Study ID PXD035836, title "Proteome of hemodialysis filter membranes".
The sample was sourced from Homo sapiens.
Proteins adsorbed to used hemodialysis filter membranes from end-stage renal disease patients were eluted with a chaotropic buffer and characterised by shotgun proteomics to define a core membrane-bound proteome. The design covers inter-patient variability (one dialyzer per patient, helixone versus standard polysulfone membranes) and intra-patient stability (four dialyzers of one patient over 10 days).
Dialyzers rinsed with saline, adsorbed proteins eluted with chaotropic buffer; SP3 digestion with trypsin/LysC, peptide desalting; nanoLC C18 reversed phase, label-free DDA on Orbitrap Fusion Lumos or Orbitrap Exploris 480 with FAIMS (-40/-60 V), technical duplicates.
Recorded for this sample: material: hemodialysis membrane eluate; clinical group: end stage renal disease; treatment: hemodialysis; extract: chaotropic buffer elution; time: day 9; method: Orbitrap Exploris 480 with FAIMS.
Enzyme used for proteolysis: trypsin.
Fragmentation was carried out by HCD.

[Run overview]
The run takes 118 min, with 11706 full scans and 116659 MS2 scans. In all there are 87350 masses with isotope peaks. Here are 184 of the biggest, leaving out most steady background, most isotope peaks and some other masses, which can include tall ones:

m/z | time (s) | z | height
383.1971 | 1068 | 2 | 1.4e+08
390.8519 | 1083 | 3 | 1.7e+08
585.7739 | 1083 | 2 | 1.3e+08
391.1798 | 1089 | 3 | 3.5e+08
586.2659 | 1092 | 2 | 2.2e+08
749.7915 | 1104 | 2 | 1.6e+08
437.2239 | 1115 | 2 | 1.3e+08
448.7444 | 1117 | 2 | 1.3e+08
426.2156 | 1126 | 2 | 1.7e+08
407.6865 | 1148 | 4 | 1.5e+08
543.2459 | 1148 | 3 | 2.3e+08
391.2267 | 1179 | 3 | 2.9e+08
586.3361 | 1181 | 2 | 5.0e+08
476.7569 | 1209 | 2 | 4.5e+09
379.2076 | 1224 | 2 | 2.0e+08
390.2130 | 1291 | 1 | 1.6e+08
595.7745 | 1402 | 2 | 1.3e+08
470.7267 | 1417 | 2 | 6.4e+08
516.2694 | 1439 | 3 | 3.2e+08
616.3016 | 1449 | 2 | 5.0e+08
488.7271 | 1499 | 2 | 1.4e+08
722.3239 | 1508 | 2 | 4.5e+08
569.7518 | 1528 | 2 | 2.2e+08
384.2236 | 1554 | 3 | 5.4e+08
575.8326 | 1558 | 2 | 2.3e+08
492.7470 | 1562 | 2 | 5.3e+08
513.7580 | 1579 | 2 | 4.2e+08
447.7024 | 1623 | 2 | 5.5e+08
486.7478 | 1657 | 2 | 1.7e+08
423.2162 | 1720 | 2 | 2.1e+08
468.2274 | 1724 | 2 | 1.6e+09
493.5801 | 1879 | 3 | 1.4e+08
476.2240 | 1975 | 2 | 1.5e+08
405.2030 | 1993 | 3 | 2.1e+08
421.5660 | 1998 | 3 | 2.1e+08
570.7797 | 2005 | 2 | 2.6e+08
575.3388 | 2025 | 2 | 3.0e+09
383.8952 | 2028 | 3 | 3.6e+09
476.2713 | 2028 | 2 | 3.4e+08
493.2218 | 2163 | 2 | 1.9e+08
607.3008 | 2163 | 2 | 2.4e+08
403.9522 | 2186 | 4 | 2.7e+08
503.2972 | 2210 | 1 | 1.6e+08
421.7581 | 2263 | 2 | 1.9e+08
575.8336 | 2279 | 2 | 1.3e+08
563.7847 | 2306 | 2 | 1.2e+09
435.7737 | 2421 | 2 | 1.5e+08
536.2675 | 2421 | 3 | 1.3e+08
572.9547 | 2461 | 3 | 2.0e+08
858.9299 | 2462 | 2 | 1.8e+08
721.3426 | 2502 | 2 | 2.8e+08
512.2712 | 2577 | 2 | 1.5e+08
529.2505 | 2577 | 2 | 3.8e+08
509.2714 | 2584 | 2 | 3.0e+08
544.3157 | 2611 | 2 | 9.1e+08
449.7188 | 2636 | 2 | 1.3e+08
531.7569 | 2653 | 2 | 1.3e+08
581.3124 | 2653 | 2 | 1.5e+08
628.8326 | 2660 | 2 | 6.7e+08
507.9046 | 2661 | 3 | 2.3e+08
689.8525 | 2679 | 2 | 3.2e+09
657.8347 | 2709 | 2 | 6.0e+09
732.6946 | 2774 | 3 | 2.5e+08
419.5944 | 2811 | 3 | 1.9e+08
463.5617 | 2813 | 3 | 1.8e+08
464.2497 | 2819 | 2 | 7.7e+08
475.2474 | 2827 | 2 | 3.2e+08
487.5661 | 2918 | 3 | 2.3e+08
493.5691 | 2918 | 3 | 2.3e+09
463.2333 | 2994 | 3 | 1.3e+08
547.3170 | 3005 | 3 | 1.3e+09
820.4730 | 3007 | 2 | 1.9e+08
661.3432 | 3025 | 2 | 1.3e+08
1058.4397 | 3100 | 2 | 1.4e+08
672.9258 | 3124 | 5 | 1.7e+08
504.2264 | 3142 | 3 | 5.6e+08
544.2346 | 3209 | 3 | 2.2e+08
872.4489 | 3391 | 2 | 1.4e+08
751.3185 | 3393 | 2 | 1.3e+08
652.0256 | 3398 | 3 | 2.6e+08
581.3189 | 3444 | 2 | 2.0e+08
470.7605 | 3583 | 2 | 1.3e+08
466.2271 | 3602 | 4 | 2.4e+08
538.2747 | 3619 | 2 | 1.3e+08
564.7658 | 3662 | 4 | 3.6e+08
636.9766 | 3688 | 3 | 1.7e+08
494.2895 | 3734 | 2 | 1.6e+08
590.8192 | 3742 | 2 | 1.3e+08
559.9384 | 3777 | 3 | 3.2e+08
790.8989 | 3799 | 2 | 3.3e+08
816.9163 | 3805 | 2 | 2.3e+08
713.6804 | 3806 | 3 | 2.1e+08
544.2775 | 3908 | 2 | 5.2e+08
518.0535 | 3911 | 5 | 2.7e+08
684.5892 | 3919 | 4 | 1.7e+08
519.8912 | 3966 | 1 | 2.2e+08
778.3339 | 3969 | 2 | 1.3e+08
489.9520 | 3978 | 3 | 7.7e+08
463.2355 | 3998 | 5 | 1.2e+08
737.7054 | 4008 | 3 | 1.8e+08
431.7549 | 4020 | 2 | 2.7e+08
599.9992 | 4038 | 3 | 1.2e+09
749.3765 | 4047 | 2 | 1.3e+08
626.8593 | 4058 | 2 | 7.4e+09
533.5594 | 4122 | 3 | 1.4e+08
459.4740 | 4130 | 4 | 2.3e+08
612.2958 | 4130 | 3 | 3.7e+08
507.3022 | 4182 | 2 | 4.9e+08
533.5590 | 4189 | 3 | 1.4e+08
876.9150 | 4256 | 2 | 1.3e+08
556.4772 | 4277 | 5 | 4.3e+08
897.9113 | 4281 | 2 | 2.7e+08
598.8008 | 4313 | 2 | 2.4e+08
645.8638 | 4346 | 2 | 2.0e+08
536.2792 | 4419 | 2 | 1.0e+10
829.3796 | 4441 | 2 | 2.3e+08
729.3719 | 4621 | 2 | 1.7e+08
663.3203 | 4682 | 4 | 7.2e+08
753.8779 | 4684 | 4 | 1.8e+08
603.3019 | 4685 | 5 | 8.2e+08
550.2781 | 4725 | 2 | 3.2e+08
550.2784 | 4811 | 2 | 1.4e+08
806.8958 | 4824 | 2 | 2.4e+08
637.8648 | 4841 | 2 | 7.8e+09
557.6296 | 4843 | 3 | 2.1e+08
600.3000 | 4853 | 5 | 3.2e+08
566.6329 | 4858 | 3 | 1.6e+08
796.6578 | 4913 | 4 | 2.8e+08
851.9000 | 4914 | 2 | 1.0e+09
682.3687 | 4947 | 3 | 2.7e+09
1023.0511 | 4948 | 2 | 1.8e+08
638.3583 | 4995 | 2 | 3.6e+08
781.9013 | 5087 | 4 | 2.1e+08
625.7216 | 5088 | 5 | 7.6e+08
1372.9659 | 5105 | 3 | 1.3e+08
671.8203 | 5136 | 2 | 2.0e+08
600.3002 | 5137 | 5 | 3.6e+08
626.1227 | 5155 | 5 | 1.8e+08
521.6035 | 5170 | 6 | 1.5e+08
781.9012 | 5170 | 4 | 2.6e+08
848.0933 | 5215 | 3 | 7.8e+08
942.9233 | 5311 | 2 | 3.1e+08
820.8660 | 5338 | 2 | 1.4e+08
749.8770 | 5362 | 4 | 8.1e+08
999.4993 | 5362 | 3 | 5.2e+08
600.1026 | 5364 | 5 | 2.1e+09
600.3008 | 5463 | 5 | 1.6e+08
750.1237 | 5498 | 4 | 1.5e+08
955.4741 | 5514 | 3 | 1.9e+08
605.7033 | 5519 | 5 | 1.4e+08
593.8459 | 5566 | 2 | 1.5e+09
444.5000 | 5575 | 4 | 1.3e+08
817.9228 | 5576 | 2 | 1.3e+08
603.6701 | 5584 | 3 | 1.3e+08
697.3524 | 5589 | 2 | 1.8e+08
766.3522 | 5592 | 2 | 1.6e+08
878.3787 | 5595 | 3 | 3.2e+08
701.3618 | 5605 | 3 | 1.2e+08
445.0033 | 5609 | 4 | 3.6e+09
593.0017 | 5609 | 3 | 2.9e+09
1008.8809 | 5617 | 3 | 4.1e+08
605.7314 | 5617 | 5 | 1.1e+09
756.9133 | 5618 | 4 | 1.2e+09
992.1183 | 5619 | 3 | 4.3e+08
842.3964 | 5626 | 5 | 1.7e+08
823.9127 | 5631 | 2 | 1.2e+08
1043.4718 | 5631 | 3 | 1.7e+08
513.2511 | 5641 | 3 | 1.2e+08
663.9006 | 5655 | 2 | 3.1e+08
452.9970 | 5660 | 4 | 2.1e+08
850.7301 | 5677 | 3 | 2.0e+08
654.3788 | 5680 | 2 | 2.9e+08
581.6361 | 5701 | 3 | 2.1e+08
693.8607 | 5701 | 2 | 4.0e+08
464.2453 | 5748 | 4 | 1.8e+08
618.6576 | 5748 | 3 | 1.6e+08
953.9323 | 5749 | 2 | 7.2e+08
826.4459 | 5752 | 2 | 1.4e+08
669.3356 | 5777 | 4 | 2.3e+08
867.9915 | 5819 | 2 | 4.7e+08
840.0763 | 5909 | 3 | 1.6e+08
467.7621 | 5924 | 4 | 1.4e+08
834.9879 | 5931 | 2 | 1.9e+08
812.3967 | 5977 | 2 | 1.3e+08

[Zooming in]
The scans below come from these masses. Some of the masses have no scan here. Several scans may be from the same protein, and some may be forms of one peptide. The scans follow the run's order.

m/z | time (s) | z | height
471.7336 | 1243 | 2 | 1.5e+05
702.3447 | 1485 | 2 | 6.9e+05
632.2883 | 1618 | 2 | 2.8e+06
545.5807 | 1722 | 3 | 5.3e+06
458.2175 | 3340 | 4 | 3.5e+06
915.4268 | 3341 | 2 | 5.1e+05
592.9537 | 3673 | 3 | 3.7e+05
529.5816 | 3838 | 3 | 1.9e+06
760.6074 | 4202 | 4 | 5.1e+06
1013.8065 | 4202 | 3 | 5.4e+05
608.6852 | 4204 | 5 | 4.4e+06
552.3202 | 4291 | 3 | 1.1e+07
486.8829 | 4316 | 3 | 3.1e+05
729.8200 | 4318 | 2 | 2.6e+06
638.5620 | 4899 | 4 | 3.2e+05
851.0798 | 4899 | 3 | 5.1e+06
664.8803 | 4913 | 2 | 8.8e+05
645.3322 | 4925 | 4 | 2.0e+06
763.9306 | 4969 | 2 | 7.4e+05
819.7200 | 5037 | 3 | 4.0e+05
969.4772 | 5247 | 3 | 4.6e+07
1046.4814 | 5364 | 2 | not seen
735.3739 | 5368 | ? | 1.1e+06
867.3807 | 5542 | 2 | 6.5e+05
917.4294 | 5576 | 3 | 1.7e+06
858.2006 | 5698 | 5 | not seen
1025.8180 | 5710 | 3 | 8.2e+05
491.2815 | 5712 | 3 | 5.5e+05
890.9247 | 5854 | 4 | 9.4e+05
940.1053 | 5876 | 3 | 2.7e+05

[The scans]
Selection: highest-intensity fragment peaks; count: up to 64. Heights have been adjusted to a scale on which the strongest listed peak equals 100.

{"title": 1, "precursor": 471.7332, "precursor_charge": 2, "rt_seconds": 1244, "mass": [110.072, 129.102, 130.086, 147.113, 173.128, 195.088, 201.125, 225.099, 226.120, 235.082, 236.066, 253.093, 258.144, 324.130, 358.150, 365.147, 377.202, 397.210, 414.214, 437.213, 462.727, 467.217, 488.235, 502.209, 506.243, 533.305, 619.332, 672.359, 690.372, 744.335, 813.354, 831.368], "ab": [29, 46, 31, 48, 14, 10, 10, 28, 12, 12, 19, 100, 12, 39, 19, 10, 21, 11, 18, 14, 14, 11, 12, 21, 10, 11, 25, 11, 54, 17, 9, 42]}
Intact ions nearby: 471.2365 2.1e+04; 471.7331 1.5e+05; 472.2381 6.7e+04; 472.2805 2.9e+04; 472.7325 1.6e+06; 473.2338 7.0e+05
What each peak is:
y1+ +K: 147.11
y3+ +TE: 377.20
y4+ +E: 506.24
y5+ +I: 619.33
y6+ +A: 690.37
y7++ +H: 414.21
b2+ +DH: 253.09
b3+ +A: 324.13
b4+ +I: 437.21
y1-H2O+: 129.10
y1-NH3+: 130.09
y2-H2O+: 258.14
y4-H2O+: 488.24
y6-H2O+: 672.36
b2-H2O+: 235.08
a2+: 225.10
prec-H2O++: 462.73
imm H: 110.07
Candidates:
1) DHAIETEK (secure)

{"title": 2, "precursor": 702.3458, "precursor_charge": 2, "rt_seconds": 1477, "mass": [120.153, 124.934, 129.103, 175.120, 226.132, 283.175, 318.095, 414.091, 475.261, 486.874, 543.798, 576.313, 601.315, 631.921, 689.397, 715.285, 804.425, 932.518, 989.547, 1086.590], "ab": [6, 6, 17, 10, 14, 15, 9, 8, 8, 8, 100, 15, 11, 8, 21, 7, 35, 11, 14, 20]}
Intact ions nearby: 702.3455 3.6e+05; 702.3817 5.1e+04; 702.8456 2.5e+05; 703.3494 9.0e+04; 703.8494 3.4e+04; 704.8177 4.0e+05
What each peak is:
y1+ +R: 175.12
y4+ +SVN: 475.26
y5+ +T: 576.31
y6+ +L: 689.40
y7+ +D: 804.43
y8+ +K: 932.52
y9+ +G: 989.55
y10+ +P: 1086.59
y10++: 543.80
y11++ +D: 601.32
b3+ +SDD: 318.10
b7+: 715.29
int(PGK): 283.18
Candidates:
1) SDDPGKDLTSVNR (secure)

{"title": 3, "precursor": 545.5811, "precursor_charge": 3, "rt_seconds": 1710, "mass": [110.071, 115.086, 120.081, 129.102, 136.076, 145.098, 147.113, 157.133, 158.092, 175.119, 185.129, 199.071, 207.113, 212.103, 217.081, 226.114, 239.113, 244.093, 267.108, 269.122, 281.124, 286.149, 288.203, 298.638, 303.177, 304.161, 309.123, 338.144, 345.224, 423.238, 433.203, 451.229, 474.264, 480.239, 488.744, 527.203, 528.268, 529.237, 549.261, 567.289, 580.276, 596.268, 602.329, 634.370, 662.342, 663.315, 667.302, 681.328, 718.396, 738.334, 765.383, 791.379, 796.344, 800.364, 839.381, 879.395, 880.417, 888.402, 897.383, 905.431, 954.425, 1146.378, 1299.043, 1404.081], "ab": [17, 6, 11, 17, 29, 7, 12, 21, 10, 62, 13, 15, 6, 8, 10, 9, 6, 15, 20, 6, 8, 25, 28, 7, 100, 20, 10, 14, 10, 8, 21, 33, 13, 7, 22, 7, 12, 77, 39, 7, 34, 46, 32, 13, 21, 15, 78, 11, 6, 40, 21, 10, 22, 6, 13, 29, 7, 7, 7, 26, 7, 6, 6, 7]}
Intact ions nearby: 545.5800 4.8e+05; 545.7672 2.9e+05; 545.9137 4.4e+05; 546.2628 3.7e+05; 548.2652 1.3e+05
What each peak is:
y1+ +R: 175.12
y2+ +E: 304.16
y3+ +E: 433.20
y4+ +Y: 596.27
y4++: 298.64
y5+ +A: 667.30
y6+ +A: 738.33
y7+ +T: 839.38
y8+ +D: 954.43
b2+ +HE: 267.11
b3+ +A: 338.14
b4+ +I: 451.23
b4++: 226.11
b5+ +E: 580.28
b6+ +T: 681.33
b7+ +D: 796.34
b8+ +T: 897.38
y1-NH3+: 158.09
y2-H2O+: 286.15
b6-H2O+: 663.32
b8-H2O+: 879.40
a2+: 239.11
int(AI-CO): 157.13
int(AI): 185.13
int(TD-H2O): 199.07
int(TD): 217.08
imm H: 110.07
imm Y: 136.08
Candidates:
1) HEAIETDTAAYEER (secure)

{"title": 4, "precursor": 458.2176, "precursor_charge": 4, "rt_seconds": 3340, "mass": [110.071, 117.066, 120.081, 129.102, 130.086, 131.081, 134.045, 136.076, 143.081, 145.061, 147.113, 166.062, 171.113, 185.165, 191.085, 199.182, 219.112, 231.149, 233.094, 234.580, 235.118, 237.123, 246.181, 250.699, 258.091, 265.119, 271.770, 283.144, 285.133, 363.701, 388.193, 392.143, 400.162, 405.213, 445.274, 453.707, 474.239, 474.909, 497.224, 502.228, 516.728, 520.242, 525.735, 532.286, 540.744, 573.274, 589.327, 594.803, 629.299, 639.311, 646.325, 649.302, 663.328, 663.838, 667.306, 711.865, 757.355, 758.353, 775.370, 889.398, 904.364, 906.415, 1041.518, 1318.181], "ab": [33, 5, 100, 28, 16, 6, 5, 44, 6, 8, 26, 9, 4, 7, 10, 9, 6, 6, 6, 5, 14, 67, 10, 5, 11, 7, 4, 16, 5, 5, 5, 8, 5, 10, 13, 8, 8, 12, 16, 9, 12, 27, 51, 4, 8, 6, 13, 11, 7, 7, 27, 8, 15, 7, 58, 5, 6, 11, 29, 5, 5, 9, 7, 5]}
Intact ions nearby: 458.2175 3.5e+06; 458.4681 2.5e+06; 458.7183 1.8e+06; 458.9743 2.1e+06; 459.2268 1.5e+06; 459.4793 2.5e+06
What each peak is:
y1+ +K: 147.11
y4+ +NRD: 532.29
y5+ +N: 646.33
y6+ +E: 775.37
y6++: 388.19
y7+ +M: 906.42
y7++: 453.71
y8++ +S: 497.22
y9++ +G: 525.74
b3+ +KFE: 405.21
b4+ +D: 520.24
b5+ +F: 667.31
y1-H2O+: 129.10
y1-NH3+: 130.09
y5-NH3+: 629.30
y6-H2O+: 757.36
y6-NH3+: 758.35
y9-H2O++: 516.73
y10-H2O++: 573.27
b4-H2O+: 502.23
b5-H2O+: 649.30
a5+: 639.31
int(GS-CO): 117.07
int(GS): 145.06
int(LG): 171.11
int(FED): 392.14
imm F: 120.08
Candidates:
1) KFEDFLGSMENNRDK (secure)

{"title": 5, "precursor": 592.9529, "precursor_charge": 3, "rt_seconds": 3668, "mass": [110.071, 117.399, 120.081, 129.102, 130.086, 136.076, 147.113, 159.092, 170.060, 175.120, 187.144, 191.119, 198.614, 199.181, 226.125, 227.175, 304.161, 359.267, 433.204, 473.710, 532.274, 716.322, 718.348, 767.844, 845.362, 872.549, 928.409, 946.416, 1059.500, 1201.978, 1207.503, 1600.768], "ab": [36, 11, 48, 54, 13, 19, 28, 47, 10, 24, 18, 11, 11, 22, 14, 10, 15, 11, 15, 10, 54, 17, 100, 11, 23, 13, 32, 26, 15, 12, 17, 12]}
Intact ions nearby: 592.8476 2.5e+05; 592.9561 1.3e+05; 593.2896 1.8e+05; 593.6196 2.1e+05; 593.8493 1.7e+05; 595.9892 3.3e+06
What each peak is:
y1+ +R: 175.12
y2+ +E: 304.16
y3+ +E: 433.20
y4+ +V: 532.27
y5+ +W: 718.35
b6+: 716.32
b7+ +E: 845.36
b8+ +T: 946.42
b8++: 473.71
b9+ +L: 1059.50
b8-H2O+: 928.41
imm W: 159.09
Candidates:
1) SRDLEDETLWVEER (secure)

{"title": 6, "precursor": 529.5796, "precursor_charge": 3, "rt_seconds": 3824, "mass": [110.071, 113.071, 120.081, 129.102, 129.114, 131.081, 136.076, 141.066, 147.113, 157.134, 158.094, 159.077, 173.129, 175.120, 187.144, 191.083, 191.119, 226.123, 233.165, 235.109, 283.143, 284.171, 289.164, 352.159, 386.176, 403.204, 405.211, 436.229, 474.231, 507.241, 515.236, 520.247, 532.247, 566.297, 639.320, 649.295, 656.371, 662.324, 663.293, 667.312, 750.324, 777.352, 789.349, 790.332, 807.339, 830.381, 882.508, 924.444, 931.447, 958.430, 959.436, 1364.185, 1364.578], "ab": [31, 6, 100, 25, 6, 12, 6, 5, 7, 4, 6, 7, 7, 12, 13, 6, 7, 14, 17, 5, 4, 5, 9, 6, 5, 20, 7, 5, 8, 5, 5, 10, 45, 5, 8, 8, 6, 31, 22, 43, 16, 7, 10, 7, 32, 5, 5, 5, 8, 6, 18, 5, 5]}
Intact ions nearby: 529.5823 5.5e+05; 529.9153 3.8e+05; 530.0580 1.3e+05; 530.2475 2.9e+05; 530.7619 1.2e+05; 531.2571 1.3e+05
Relative to scan 4, this peptide measures about 243.12 Da lighter. Shared peaks include scan 4's b3+, b4+ and b5+. Moved by the same mass: scan 4's y4+ to 289.16 (y2+ here), y5+ to 403.20 (y3+ here), y6+ to 532.25 (y4+ here), y7+ to 663.29 (y5+ here).
What each peak is:
y1+ +R: 175.12
y2+ +N: 289.16
y3+ +N: 403.20
y4+ +E: 532.25
y5+ +M: 663.29
y6+ +S: 750.32
y7+ +G: 807.34
b3+ +KFE: 405.21
b4+ +D: 520.25
b5+ +F: 667.31
b8+ +LGS: 924.44
y1-NH3+: 158.09
y3-NH3+: 386.18
b5-H2O+: 649.30
a5+: 639.32
imm F: 120.08
imm R: 129.11
Candidates:
1) KFEDFLGSMENNR (secure)

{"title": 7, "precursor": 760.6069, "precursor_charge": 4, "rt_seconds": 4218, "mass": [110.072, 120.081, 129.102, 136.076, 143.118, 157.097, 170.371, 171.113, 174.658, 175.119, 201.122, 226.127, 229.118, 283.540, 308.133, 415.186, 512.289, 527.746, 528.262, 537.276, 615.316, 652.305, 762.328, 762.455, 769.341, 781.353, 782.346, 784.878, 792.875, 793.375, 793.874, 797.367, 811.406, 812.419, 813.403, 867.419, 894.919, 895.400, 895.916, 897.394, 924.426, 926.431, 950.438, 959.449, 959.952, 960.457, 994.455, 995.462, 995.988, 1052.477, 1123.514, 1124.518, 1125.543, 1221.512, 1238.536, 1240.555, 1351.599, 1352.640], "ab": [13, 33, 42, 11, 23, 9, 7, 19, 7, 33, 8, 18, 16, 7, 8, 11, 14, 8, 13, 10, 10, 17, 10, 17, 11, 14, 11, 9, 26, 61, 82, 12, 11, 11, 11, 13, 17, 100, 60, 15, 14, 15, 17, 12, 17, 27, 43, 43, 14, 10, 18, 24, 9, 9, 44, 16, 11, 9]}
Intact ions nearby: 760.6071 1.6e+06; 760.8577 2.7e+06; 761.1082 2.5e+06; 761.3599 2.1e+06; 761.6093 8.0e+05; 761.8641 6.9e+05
What each peak is:
y1+ +R: 175.12
y4+ +VTH: 512.29
y7+ +SPD: 811.41
y8+ +D: 926.43
y13++: 792.88
y15++ +GF: 894.92
y17++ +AQ: 994.46
b2+ +GV: 157.10
b8+: 924.43
b9+ +Q: 1052.48
b10+ +A: 1123.51
y16-NH3++: 950.44
b16-NH3++: 897.39
a2+: 129.10
imm H: 110.07
imm F: 120.08
b10+ M+1: 1124.52
Candidates:
1) GVMEHLEQQAQGFPEEFRDSPDVTHR (probable)

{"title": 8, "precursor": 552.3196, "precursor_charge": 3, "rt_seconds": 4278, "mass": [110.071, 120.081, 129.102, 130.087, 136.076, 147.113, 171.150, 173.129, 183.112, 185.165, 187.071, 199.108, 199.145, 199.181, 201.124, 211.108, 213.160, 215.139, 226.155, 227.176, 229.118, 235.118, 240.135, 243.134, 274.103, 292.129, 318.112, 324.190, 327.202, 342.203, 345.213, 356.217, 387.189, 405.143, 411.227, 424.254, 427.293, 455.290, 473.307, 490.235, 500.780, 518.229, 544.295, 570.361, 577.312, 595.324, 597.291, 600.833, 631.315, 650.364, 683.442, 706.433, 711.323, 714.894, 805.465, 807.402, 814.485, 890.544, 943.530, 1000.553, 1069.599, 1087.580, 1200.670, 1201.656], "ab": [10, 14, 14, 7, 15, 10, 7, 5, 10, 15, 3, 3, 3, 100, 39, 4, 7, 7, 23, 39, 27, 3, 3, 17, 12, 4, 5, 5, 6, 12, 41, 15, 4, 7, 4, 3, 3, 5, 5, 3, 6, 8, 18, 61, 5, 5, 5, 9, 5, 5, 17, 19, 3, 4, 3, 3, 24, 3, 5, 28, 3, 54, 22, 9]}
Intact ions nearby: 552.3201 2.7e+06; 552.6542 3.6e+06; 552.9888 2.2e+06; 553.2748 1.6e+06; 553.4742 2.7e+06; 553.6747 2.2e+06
What each peak is:
y1+ +K: 147.11
y3+ +PT: 345.21
y4+ +K: 473.31
y5+ +P: 570.36
y6+ +L: 683.44
y7+ +M: 814.49
y8+ +E: 943.53
y9+ +G: 1000.55
y9++: 500.78
y10+ +S: 1087.58
y10++: 544.30
y11+ +L: 1200.67
y11++: 600.83
y12++ +V: 650.36
y13++ +E: 714.89
b2+ +LL: 227.18
b3+ +E: 356.22
b4+ +V: 455.29
y1-H2O+: 129.10
y1-NH3+: 130.09
y3-H2O+: 327.20
a2+: 199.18
a4+: 427.29
int(LS-CO): 173.13
int(LS-H2O): 183.11
int(VL-CO): 185.17
int(GE): 187.07
int(PT): 199.11
int(LS): 201.12
int(EV-H2O): 211.11
int(VL): 213.16
int(LE-CO): 215.14
int(PK): 226.16
int(EV): 229.12
int(LE): 243.13
int(SGE): 274.10
int(GEM): 318.11
int(LEV-H2O): 324.19
int(LEV): 342.20
int(LSGE): 387.19
int(SGEM): 405.14
int(PKPT): 424.25
Candidates:
1) LLEVLSGEMLPKPTK (secure)

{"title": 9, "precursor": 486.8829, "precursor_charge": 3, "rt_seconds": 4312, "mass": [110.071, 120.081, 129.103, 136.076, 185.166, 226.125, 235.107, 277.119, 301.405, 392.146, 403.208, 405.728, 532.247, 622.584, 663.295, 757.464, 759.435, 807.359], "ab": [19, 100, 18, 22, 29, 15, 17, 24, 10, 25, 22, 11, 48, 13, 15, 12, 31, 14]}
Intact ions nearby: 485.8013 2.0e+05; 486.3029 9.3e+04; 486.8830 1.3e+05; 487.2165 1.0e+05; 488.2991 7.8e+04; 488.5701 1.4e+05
Relative to scan 6, this peptide measures about 128.09 Da lighter. The peaks in common include scan 6's y3+, y4+ and y5+. Moved by the same mass: that scan's b3+ to 277.12 (b2+ here), b4+ to 392.15 (b3+ here).
What each peak is:
y3+ +NNR: 403.21
y4+ +E: 532.25
y5+ +M: 663.30
b2+ +FE: 277.12
b3+ +D: 392.15
imm F: 120.08
Candidates:
1) FEDFLGSMENNR (probable)

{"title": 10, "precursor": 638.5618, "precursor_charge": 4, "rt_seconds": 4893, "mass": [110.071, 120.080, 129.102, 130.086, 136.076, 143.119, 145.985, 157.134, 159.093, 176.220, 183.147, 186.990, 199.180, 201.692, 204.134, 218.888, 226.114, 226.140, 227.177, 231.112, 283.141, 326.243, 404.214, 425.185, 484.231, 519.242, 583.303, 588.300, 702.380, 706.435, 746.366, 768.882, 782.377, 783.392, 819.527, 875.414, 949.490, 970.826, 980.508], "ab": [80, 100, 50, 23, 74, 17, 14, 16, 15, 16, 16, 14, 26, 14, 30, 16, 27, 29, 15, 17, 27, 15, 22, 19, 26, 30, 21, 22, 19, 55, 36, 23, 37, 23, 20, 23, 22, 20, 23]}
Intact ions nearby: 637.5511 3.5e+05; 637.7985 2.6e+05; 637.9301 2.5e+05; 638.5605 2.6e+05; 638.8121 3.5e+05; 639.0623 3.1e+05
What each peak is:
y2+ +GK: 204.13
y4+ +AE: 404.21
y5+ +D: 519.24
y7+ +NI: 746.37
y8+ +E: 875.41
b4+: 484.23
b5+ +V: 583.30
b7+ +AE: 783.39
b14++: 782.38
y1-H2O+: 129.10
y1-NH3+: 130.09
b9-H2O+: 949.49
imm H: 110.07
imm F: 120.08
imm W: 159.09
Candidates:
1) HQAFVAELASHEGWLENIDAEGK (probable)

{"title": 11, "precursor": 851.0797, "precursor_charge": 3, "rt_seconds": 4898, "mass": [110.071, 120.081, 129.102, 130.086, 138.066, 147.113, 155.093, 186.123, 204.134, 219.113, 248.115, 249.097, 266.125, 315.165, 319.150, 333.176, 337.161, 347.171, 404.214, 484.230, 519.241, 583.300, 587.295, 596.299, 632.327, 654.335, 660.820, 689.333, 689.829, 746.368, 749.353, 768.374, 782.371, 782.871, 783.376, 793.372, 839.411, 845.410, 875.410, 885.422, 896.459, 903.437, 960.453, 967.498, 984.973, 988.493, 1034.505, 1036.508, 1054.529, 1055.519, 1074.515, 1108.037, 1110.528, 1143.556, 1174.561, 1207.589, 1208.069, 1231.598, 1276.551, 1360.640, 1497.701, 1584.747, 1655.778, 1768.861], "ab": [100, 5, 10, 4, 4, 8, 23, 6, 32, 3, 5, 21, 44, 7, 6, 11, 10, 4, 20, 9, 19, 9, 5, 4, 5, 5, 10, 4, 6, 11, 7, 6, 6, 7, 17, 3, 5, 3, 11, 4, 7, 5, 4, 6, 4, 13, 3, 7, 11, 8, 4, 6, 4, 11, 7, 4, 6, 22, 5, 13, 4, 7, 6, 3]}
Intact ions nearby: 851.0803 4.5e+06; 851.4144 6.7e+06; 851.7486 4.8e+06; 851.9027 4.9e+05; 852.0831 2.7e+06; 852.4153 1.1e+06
Same neutral mass as scan 10, at another charge and at about the same time. The peaks in common include that scan's b5+, b7+, b14++, y2+, y4+, y5+, y7+ and y8+.
What each peak is:
y1+ +K: 147.11
y2+ +G: 204.13
y3+ +E: 333.18
y4+ +A: 404.21
y5+ +D: 519.24
y6+ +I: 632.33
y7+ +N: 746.37
y8+ +E: 875.41
y9+ +L: 988.49
y10+ +W: 1174.56
y11+ +G: 1231.60
y12+ +E: 1360.64
y13+ +H: 1497.70
y13++: 749.35
y14+ +S: 1584.75
y15+ +A: 1655.78
y16+ +L: 1768.86
y18++ +AE: 984.97
y19++ +V: 1034.51
y20++ +F: 1108.04
y21++ +A: 1143.56
y22++ +Q: 1207.59
b2+ +HQ: 266.13
b3+ +A: 337.16
b4+ +F: 484.23
b5+ +V: 583.30
b6+ +A: 654.34
b7+ +E: 783.38
b8+ +L: 896.46
b9+ +A: 967.50
b10+ +S: 1054.53
b11++ +H: 596.30
b12++ +E: 660.82
b13++ +G: 689.33
b14++ +W: 782.37
b16++ +LE: 903.44
b17++ +N: 960.45
b19++ +ID: 1074.52
y1-H2O+: 129.10
y1-NH3+: 130.09
y2-H2O+: 186.12
y3-H2O+: 315.17
b2-H2O+: 248.12
b2-NH3+: 249.10
b3-H2O+: 319.15
b11-H2O++: 587.30
prec-NH3+++: 845.41
int(AF): 219.11
int(QAF): 347.17
imm H: 110.07
imm F: 120.08
b13++ M+1: 689.83
b14++ M+1: 782.87
Candidates:
1) HQAFVAELASHEGWLENIDAEGK (secure)

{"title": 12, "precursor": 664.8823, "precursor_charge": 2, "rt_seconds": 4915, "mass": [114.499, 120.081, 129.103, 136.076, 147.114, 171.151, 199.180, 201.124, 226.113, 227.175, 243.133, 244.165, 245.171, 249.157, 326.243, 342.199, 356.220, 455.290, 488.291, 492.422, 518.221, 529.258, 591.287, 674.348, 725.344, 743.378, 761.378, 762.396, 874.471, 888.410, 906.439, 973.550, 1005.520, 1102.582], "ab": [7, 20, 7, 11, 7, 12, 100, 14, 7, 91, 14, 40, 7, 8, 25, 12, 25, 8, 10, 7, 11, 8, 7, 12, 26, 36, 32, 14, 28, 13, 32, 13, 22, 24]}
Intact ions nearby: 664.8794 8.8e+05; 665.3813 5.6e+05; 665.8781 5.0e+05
Relative to scan 8, this peptide measures about 326.19 Da lighter. Recurring here: that scan's b2+, b3+, b4+ and y1+. Moved by the same mass: that scan's y7+ to 488.29 (y4+ here), y10+ to 761.38 (y7+ here), y11+ to 874.47 (y8+ here).
What each peak is:
y1+ +K: 147.11
y2+ +P: 244.17
y4+ +ML: 488.29
y6+ +GE: 674.35
y7+ +S: 761.38
y8+ +L: 874.47
y9+ +V: 973.55
y10+ +E: 1102.58
b2+ +LL: 227.18
b3+ +E: 356.22
b4+ +V: 455.29
y1-H2O+: 129.10
y7-H2O+: 743.38
a2+: 199.18
int(LS): 201.12
int(LE): 243.13
Candidates:
1) LLEVLSGEMLPK (secure)

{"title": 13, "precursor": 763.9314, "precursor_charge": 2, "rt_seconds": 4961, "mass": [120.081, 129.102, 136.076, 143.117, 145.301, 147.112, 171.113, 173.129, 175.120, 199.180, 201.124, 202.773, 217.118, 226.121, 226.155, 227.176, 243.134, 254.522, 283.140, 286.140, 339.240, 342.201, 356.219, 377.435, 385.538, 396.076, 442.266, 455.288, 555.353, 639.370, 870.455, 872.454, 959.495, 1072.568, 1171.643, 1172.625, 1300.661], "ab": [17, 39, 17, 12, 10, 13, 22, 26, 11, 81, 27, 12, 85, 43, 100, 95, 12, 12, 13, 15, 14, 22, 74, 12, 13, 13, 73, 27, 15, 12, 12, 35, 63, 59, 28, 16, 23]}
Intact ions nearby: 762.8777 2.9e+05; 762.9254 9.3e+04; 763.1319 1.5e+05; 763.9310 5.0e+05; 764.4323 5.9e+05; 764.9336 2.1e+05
Relative to scan 8, this peptide measures about 128.09 Da lighter. The peaks in common include scan 8's b2+, b3+ and b4+. Shifted by that mass: that scan's y3+ to 217.12 (y2+ here), y5+ to 442.27 (y4+ here), y6+ to 555.35 (y5+ here), y9+ to 872.45 (y8+ here), y10+ to 959.50 (y9+ here).
What each peak is:
y2+ +PT: 217.12
y4+ +PK: 442.27
y5+ +L: 555.35
y8+ +GEM: 872.45
y9+ +S: 959.50
y10+ +L: 1072.57
y11+ +V: 1171.64
b2+ +LL: 227.18
b3+ +E: 356.22
b4+ +V: 455.29
a2+: 199.18
int(LS-CO): 173.13
int(LS): 201.12
int(PK): 226.16
int(LE): 243.13
int(LPK): 339.24
int(LEV): 342.20
Candidates:
1) LLEVLSGEMLPKPT (secure)

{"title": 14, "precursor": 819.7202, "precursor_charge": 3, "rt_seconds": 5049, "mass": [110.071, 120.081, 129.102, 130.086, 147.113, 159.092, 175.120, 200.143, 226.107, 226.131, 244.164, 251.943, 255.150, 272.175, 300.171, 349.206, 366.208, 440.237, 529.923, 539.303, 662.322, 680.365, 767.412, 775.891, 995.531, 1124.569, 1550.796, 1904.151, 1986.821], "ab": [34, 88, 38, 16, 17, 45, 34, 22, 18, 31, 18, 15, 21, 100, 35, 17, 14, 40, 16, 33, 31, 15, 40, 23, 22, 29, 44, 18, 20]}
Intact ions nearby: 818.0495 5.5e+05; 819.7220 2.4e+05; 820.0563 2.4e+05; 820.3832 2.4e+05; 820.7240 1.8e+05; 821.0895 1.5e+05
What each peak is:
y1+ +R: 175.12
y3+ +QH: 440.24
y4+ +V: 539.30
y6+ +EV: 767.41
y8+ +DL: 995.53
y9+ +E: 1124.57
y13+: 1550.80
y13++: 775.89
b2+ +WL: 300.17
a2+: 272.18
imm H: 110.07
imm W: 159.09
Candidates:
1) WLAEM[Oxidation]EMPDTLEDLEVVQHR (uncertain)
2) WLAEMEM[Oxidation]PDTLEDLEVVQHR (outside chance)

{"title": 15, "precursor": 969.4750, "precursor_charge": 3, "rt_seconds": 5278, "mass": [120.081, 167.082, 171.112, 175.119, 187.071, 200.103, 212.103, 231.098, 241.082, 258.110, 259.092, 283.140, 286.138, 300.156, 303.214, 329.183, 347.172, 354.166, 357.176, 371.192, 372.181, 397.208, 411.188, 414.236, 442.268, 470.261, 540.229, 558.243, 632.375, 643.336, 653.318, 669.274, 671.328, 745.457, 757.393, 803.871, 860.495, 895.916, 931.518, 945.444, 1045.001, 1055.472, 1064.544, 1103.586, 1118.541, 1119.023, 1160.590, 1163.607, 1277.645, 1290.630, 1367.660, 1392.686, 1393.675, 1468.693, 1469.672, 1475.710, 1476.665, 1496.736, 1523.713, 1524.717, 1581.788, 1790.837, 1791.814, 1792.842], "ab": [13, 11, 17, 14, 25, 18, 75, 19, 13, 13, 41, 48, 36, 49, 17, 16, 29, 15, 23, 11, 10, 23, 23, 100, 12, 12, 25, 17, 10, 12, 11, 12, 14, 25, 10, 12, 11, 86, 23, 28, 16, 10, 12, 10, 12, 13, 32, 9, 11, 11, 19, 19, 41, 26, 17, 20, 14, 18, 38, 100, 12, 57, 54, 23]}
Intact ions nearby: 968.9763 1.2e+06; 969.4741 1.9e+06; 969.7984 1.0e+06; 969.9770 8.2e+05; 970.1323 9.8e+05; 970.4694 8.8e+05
What each peak is:
y1+ +R: 175.12
y2+ +K: 303.21
y5+ +SIE: 632.38
y6+ +L: 745.46
y7+ +D: 860.50
y8+ +A: 931.52
y10+ +GD: 1103.59
y11+ +G: 1160.59
y14+ +GEE: 1475.71
y15++ +M: 803.87
y17+ +PS: 1790.84
y17++: 895.92
y18++ +V: 945.44
y20++ +AQ: 1045.00
y21++ +F: 1118.54
b2+ +EE: 259.09
b3+ +L: 372.18
b5+ +GE: 558.24
b6+ +L: 671.33
b2-H2O+: 241.08
b3-H2O+: 354.17
b4-H2O+: 411.19
b5-H2O+: 540.23
b6-H2O+: 653.32
a2+: 231.10
a6+: 643.34
int(ELG): 300.16
int(FAQ): 347.17
imm F: 120.08
Candidates:
1) EELGELFAQVPSMGEEGGDADLSIEKR (probable)

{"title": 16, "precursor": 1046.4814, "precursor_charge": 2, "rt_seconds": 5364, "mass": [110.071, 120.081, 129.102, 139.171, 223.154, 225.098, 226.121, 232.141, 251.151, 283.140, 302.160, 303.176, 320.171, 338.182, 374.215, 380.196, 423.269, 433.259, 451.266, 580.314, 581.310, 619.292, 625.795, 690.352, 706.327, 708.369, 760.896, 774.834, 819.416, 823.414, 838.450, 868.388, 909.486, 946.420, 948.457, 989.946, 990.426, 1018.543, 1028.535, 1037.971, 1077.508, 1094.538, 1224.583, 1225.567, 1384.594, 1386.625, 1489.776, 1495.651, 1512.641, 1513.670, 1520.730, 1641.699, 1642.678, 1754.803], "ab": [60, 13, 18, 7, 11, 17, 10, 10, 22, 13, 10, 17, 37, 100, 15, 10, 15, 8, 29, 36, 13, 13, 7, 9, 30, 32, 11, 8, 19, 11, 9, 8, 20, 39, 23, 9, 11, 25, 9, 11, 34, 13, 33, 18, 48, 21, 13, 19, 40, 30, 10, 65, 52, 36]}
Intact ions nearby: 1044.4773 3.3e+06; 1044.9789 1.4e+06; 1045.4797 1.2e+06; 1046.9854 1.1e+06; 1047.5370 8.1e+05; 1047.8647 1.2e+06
What each peak is:
y2+ +GR: 232.14
y3+ +A: 303.18
y4+ +A: 374.22
y6+ +NM: 619.29
y7+ +S: 706.33
y8+ +L: 819.42
y9+ +E: 948.46
y10+ +E: 1077.51
y11+ +F: 1224.58
y12+ +C[Carbamidomethyl]: 1384.59
y13+ +Q: 1512.64
y14+ +E: 1641.70
y15+ +L: 1754.80
y16++ +H: 946.42
y17++ +S: 989.95
b3+ +ISH: 338.18
b4+ +L: 451.27
b5+ +E: 580.31
b6+ +Q: 708.37
b7+ +C[Carbamidomethyl]: 868.39
b11+: 1386.63
y13-NH3+: 1495.65
b3-H2O+: 320.17
b4-H2O+: 433.26
b6-H2O+: 690.35
a4+: 423.27
prec-NH3++: 1037.97
int(HL-CO): 223.15
int(SH): 225.10
int(HL): 251.15
int(HLE): 380.20
imm H: 110.07
imm F: 120.08
Candidates:
1) ISHLEQC[Carbamidomethyl]FEELSNMAAGR (secure)

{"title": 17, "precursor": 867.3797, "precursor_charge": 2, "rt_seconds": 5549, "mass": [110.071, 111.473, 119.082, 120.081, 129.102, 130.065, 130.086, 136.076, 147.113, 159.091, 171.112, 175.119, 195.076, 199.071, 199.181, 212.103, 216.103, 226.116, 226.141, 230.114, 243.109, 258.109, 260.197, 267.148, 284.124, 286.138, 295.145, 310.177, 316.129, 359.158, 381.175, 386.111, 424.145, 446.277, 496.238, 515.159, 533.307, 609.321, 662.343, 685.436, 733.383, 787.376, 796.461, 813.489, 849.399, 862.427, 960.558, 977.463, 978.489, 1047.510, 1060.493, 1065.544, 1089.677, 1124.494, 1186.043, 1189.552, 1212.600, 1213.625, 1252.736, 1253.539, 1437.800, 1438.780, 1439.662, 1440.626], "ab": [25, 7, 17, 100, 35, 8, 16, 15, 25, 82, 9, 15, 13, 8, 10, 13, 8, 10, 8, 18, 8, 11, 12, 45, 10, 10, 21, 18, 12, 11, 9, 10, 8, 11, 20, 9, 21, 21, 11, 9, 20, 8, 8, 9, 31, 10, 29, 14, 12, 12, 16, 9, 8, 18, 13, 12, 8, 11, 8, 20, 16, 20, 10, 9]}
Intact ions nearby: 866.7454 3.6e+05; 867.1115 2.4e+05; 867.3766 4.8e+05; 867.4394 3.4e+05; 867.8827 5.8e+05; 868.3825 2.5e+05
What each peak is:
y1+ +K: 147.11
y2+ +I: 260.20
y3+ +W: 446.28
y4+ +S: 533.31
y5+ +E: 662.34
y6+ +A: 733.38
y7+ +E: 862.43
y8+ +D: 977.46
y9+ +M[Oxidation]: 1124.49
y10+ +E: 1253.54
b2+ +FF: 295.15
y1-H2O+: 129.10
y1-NH3+: 130.09
y9-CH4SO+: 1060.49
a2+: 267.15
int(WE): 316.13
imm F: 120.08
imm W: 159.09
Candidates:
1) FFWEM[Oxidation]DEAESWIK (secure)

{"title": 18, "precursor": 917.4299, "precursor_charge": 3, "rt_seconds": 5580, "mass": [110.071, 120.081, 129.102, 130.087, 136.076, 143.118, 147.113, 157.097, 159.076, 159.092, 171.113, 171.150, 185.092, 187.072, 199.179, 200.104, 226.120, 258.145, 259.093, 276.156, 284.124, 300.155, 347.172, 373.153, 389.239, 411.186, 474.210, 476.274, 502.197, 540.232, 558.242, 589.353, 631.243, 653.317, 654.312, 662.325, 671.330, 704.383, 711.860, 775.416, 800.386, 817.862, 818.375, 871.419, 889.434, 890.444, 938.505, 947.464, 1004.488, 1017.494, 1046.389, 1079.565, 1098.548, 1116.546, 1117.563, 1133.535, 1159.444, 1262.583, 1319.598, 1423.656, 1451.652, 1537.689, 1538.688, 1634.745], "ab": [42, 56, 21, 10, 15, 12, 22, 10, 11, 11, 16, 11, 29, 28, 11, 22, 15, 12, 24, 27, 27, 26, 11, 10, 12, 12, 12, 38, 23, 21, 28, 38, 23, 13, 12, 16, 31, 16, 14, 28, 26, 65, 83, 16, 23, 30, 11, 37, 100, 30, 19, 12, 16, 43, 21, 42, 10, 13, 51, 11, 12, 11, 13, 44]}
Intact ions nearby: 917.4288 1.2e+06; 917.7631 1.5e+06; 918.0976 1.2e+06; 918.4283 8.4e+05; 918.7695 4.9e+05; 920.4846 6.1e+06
Against scan 15, the neutral mass is about 156.14 Da lighter. Recurring here: scan 15's b2+, b5+ and b6+. Shifted by that mass, divided by the ion's charge: scan 15's y10+ to 947.46 (y9+ here), y14+ to 1319.60 (y13+ here), y17++ to 817.86 (y16++ here).
What each peak is:
y1+ +K: 147.11
y2+ +E: 276.16
y3+ +I: 389.24
y4+ +S: 476.27
y5+ +L: 589.35
y6+ +D: 704.38
y7+ +A: 775.42
y8+ +D: 890.44
y9+ +G: 947.46
y10+ +G: 1004.49
y11+ +E: 1133.54
y12+ +E: 1262.58
y13+ +G: 1319.60
y15+ +SM: 1537.69
y16+ +P: 1634.75
y16++: 817.86
b2+ +EE: 259.09
b5+ +LGE: 558.24
b6+ +L: 671.33
b8+ +FA: 889.43
b9+ +Q: 1017.49
b10+ +V: 1116.55
y1-H2O+: 129.10
y1-NH3+: 130.09
y2-H2O+: 258.15
b4-H2O+: 411.19
b5-H2O+: 540.23
b6-H2O+: 653.32
b7-H2O+: 800.39
b8-H2O+: 871.42
b10-H2O+: 1098.55
int(LG-CO): 143.12
int(PS-CO): 157.10
int(GE-CO): 159.08
int(LG): 171.11
int(PS): 185.09
int(GE): 187.07
int(AQ): 200.10
int(ELG): 300.16
int(FAQ): 347.17
int(PSMG): 373.15
int(PSMGE): 502.20
int(PSMGEE): 631.24
imm F: 120.08
y15+ M+1: 1538.69
Candidates:
1) EELGELFAQVPSMGEEGGDADLSIEK (secure)

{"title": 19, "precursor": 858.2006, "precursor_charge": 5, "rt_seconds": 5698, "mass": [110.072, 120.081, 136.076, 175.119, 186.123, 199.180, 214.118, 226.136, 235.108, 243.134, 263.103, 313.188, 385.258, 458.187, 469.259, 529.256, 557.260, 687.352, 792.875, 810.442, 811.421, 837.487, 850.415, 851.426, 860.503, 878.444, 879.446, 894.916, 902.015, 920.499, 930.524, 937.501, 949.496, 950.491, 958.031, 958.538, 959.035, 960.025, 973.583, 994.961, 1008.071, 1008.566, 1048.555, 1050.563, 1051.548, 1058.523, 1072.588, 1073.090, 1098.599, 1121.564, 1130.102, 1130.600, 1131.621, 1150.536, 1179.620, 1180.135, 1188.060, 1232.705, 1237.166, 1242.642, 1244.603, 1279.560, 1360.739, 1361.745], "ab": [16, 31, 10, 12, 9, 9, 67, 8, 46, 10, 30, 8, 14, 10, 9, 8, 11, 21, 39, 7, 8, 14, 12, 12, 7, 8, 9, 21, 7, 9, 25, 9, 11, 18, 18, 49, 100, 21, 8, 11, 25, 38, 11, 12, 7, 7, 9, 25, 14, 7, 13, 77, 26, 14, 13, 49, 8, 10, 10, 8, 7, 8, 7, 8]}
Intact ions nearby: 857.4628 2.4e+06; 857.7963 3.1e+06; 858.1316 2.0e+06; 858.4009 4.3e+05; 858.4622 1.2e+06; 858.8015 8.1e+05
Compared with scan 7, the neutral mass is about 1247.57 Da heavier. The peaks in common include that scan's y1+, y7+, y13++ and y15++.
What each peak is:
y1+ +R: 175.12
y7+: 811.42
y13++: 792.88
y15++ +GF: 894.92
b2+ +DF: 263.10
b19++: 1150.54
a2+: 235.11
imm H: 110.07
imm F: 120.08
Candidates:
1) DFLEELEESRGVMEHLEQQAQGFPEEFRDSPDVTHR (uncertain)
Probably co-isolated: VNVDEVGGEALGRLLVVYPWTQR, charge 3, m/z 857.46; its peaks: b2+ 214.12, b3+ 313.19, b5+ 557.26, y7+ 949.50, y8+ 1048.56

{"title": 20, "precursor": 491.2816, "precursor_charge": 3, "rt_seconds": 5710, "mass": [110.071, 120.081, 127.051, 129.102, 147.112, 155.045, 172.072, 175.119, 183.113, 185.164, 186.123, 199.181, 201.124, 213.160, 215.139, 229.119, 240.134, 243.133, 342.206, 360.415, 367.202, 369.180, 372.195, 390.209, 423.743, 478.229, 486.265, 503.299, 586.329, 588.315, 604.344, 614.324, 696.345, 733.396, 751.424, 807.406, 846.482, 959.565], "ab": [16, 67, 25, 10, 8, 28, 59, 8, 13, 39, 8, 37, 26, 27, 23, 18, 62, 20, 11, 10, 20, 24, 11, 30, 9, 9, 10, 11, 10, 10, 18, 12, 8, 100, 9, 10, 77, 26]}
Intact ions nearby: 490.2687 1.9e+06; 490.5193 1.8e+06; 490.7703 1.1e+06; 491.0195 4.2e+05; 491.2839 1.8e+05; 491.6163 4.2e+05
What each peak is: no ion series assigned
Candidates: none found

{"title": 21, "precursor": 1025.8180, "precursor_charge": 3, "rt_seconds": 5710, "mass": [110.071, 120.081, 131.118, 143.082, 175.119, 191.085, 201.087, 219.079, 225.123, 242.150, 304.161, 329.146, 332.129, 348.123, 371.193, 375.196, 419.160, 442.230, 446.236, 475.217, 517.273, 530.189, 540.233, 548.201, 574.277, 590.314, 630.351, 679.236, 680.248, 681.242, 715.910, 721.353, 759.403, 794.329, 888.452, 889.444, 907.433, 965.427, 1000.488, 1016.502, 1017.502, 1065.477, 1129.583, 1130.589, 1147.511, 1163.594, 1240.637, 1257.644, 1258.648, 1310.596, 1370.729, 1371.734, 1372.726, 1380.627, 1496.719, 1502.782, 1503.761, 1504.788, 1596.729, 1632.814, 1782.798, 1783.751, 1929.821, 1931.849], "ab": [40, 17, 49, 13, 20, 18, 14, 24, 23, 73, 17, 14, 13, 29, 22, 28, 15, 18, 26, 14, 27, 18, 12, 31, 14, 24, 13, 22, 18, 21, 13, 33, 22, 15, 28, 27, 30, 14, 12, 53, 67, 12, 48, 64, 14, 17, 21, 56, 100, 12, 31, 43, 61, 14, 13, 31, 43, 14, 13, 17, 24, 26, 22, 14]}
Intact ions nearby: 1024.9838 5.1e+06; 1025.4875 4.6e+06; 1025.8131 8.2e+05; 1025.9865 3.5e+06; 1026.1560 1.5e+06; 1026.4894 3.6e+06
What each peak is:
y5+: 590.31
y6+ +M: 721.35
y7+ +W: 907.43
y11+: 1380.63
y16+: 1929.82
y16++: 965.43
y18++ +TV: 1065.48
b2+ +LQ: 242.15
b3+ +E: 371.19
b4+ +A: 442.23
b2-NH3+: 225.12
b10-NH3+: 1129.58
int(QEA): 329.15
imm F: 120.08
b10-NH3+ M+1: 1130.59
Candidates:
1) LQEALDLYTVFGETDAC[Carbamidomethyl]ELWMGEKEK (probable)

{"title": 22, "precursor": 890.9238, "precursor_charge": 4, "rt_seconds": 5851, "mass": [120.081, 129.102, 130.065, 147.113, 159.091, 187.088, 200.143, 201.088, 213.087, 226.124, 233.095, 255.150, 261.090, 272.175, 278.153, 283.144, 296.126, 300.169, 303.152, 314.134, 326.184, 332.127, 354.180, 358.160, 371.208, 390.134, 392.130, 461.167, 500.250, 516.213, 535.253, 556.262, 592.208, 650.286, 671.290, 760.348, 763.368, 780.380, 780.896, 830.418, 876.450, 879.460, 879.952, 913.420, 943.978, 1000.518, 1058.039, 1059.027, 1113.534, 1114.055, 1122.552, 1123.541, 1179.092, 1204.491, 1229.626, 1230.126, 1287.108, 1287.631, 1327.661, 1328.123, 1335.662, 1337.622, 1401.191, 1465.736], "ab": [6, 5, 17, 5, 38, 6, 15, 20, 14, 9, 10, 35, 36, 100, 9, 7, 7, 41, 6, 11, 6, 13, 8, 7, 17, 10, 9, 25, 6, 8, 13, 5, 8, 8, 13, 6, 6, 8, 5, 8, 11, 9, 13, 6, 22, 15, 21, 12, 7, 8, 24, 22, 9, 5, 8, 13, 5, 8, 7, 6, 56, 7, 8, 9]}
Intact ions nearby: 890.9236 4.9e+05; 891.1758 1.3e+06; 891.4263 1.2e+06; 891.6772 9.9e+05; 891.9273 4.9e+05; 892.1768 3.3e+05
What each peak is:
y1+ +K: 147.11
y2+ +M: 278.15
y4+ +QE: 535.25
y5+ +D: 650.29
y6+ +L: 763.37
y7+ +I: 876.45
y12++: 780.38
y14++ +VV: 879.46
y15++ +E: 943.98
y16++ +L: 1000.52
y17++ +D: 1058.04
y18++ +E: 1122.55
y19++ +L: 1179.09
y20++ +T: 1229.63
y21++ +D: 1287.11
y22++ +P: 1335.66
y23++ +M: 1401.19
b2+ +WL: 300.17
b3+ +A: 371.21
b4+ +E: 500.25
b6+ +ME: 760.35
b10+: 1204.49
y1-H2O+: 129.10
y18-H2O++: 1113.53
y18-NH3++: 1114.06
a2+: 272.18
int(AE): 201.09
int(PD): 213.09
int(EM-CO): 233.10
int(EM): 261.09
int(PDT-H2O): 296.13
int(PDT): 314.13
int(AEM): 332.13
int(LED): 358.16
int(EME): 390.13
int(MEM): 392.13
int(AEME): 461.17
int(HRFD): 556.26
int(PDTLED): 671.29
imm F: 120.08
imm W: 159.09
y20++ M+1: 1230.13
Candidates:
1) WLAEMEMPDTLEDLEVVQHRFDILDQEMK (secure)

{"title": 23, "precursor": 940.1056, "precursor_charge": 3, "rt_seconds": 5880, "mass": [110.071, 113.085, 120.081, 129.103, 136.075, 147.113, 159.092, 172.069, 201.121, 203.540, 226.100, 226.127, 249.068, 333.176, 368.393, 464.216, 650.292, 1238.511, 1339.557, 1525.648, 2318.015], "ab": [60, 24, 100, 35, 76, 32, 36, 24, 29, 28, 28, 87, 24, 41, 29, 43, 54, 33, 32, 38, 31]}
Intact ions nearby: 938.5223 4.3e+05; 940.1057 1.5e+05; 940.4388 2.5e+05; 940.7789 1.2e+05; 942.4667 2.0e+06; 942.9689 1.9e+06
Against scan 21, the neutral mass is about 257.14 Da lighter. Shifted by that mass: scan 21's y5+ to 333.18 (y3+ here), y6+ to 464.22 (y4+ here), y7+ to 650.29 (y5+ here).
What each peak is:
y1+ +K: 147.11
y3+ +GE: 333.18
y4+ +M: 464.22
y5+ +W: 650.29
y10+: 1238.51
y11+ +T: 1339.56
y1-H2O+: 129.10
int(TV): 201.12
imm F: 120.08
imm Y: 136.08
imm W: 159.09
Candidates:
1) LQEALDLYTVFGETDAC[Carbamidomethyl]ELWMGEK (probable)

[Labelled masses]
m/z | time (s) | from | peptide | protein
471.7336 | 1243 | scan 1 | DHAIETEK | SPTB
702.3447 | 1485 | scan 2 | SDDPGKDLTSVNR | SPTB
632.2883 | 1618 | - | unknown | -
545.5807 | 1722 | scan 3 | HEAIETDTAAYEER | SPTB
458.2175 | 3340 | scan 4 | KFEDFLGSMENNRDK | SPTB
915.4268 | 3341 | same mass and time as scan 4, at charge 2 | KFEDFLGSMENNRDK | SPTB
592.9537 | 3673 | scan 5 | SRDLEDETLWVEER | SPTB
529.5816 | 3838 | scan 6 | KFEDFLGSMENNR | SPTB
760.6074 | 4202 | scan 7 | GVMEHLEQQAQGFPEEFRDSPDVTHR | SPTB
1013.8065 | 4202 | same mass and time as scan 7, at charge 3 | GVMEHLEQQAQGFPEEFRDSPDVTHR | SPTB
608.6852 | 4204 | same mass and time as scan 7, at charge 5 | GVMEHLEQQAQGFPEEFRDSPDVTHR | SPTB
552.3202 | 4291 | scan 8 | LLEVLSGEMLPKPTK | SPTB
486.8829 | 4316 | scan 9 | FEDFLGSMENNR | SPTB
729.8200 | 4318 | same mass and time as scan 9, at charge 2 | FEDFLGSMENNR | SPTB
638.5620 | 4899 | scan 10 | HQAFVAELASHEGWLENIDAEGK | SPTB
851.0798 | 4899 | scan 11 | HQAFVAELASHEGWLENIDAEGK | SPTB
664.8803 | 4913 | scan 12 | LLEVLSGEMLPK | SPTB
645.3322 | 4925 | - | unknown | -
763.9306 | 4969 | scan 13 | LLEVLSGEMLPKPT | SPTB
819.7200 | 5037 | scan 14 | WLAEM[Oxidation]EMPDTLEDLEVVQHR (site uncertain) | SPTB
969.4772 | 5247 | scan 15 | EELGELFAQVPSMGEEGGDADLSIEKR | SPTB
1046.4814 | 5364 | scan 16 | ISHLEQC[Carbamidomethyl]FEELSNMAAGR | SPTB
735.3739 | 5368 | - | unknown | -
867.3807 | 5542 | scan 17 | FFWEM[Oxidation]DEAESWIK | SPTB
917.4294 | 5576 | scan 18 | EELGELFAQVPSMGEEGGDADLSIEK | SPTB
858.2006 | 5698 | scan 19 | DFLEELEESRGVMEHLEQQAQGFPEEFRDSPDVTHR (uncertain) | SPTB, if the peptide is right
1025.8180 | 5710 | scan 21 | LQEALDLYTVFGETDAC[Carbamidomethyl]ELWMGEKEK | SPTB
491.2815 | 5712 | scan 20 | unknown | -
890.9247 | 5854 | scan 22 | WLAEMEMPDTLEDLEVVQHRFDILDQEMK | SPTB
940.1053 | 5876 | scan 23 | LQEALDLYTVFGETDAC[Carbamidomethyl]ELWMGEK | SPTB

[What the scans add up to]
- Scans 1, 2, 3, 4, 5, 6, 7, 8, 9, 10, 11, 12, 13, 14, 15, 16, 17, 18, 21, 22 and 23: 20 peptides of Spectrin beta chain, erythrocytic (SPTB, P11277). These scans cover residues 91-105, 295-302, 464-477, 612-629, 642-654, 797-822, 844-898, 1209-1223, 1315-1337, 1404-1416, 1433-1459 and 1484-1497 of its 2137 residues. Scan 19 may belong here too.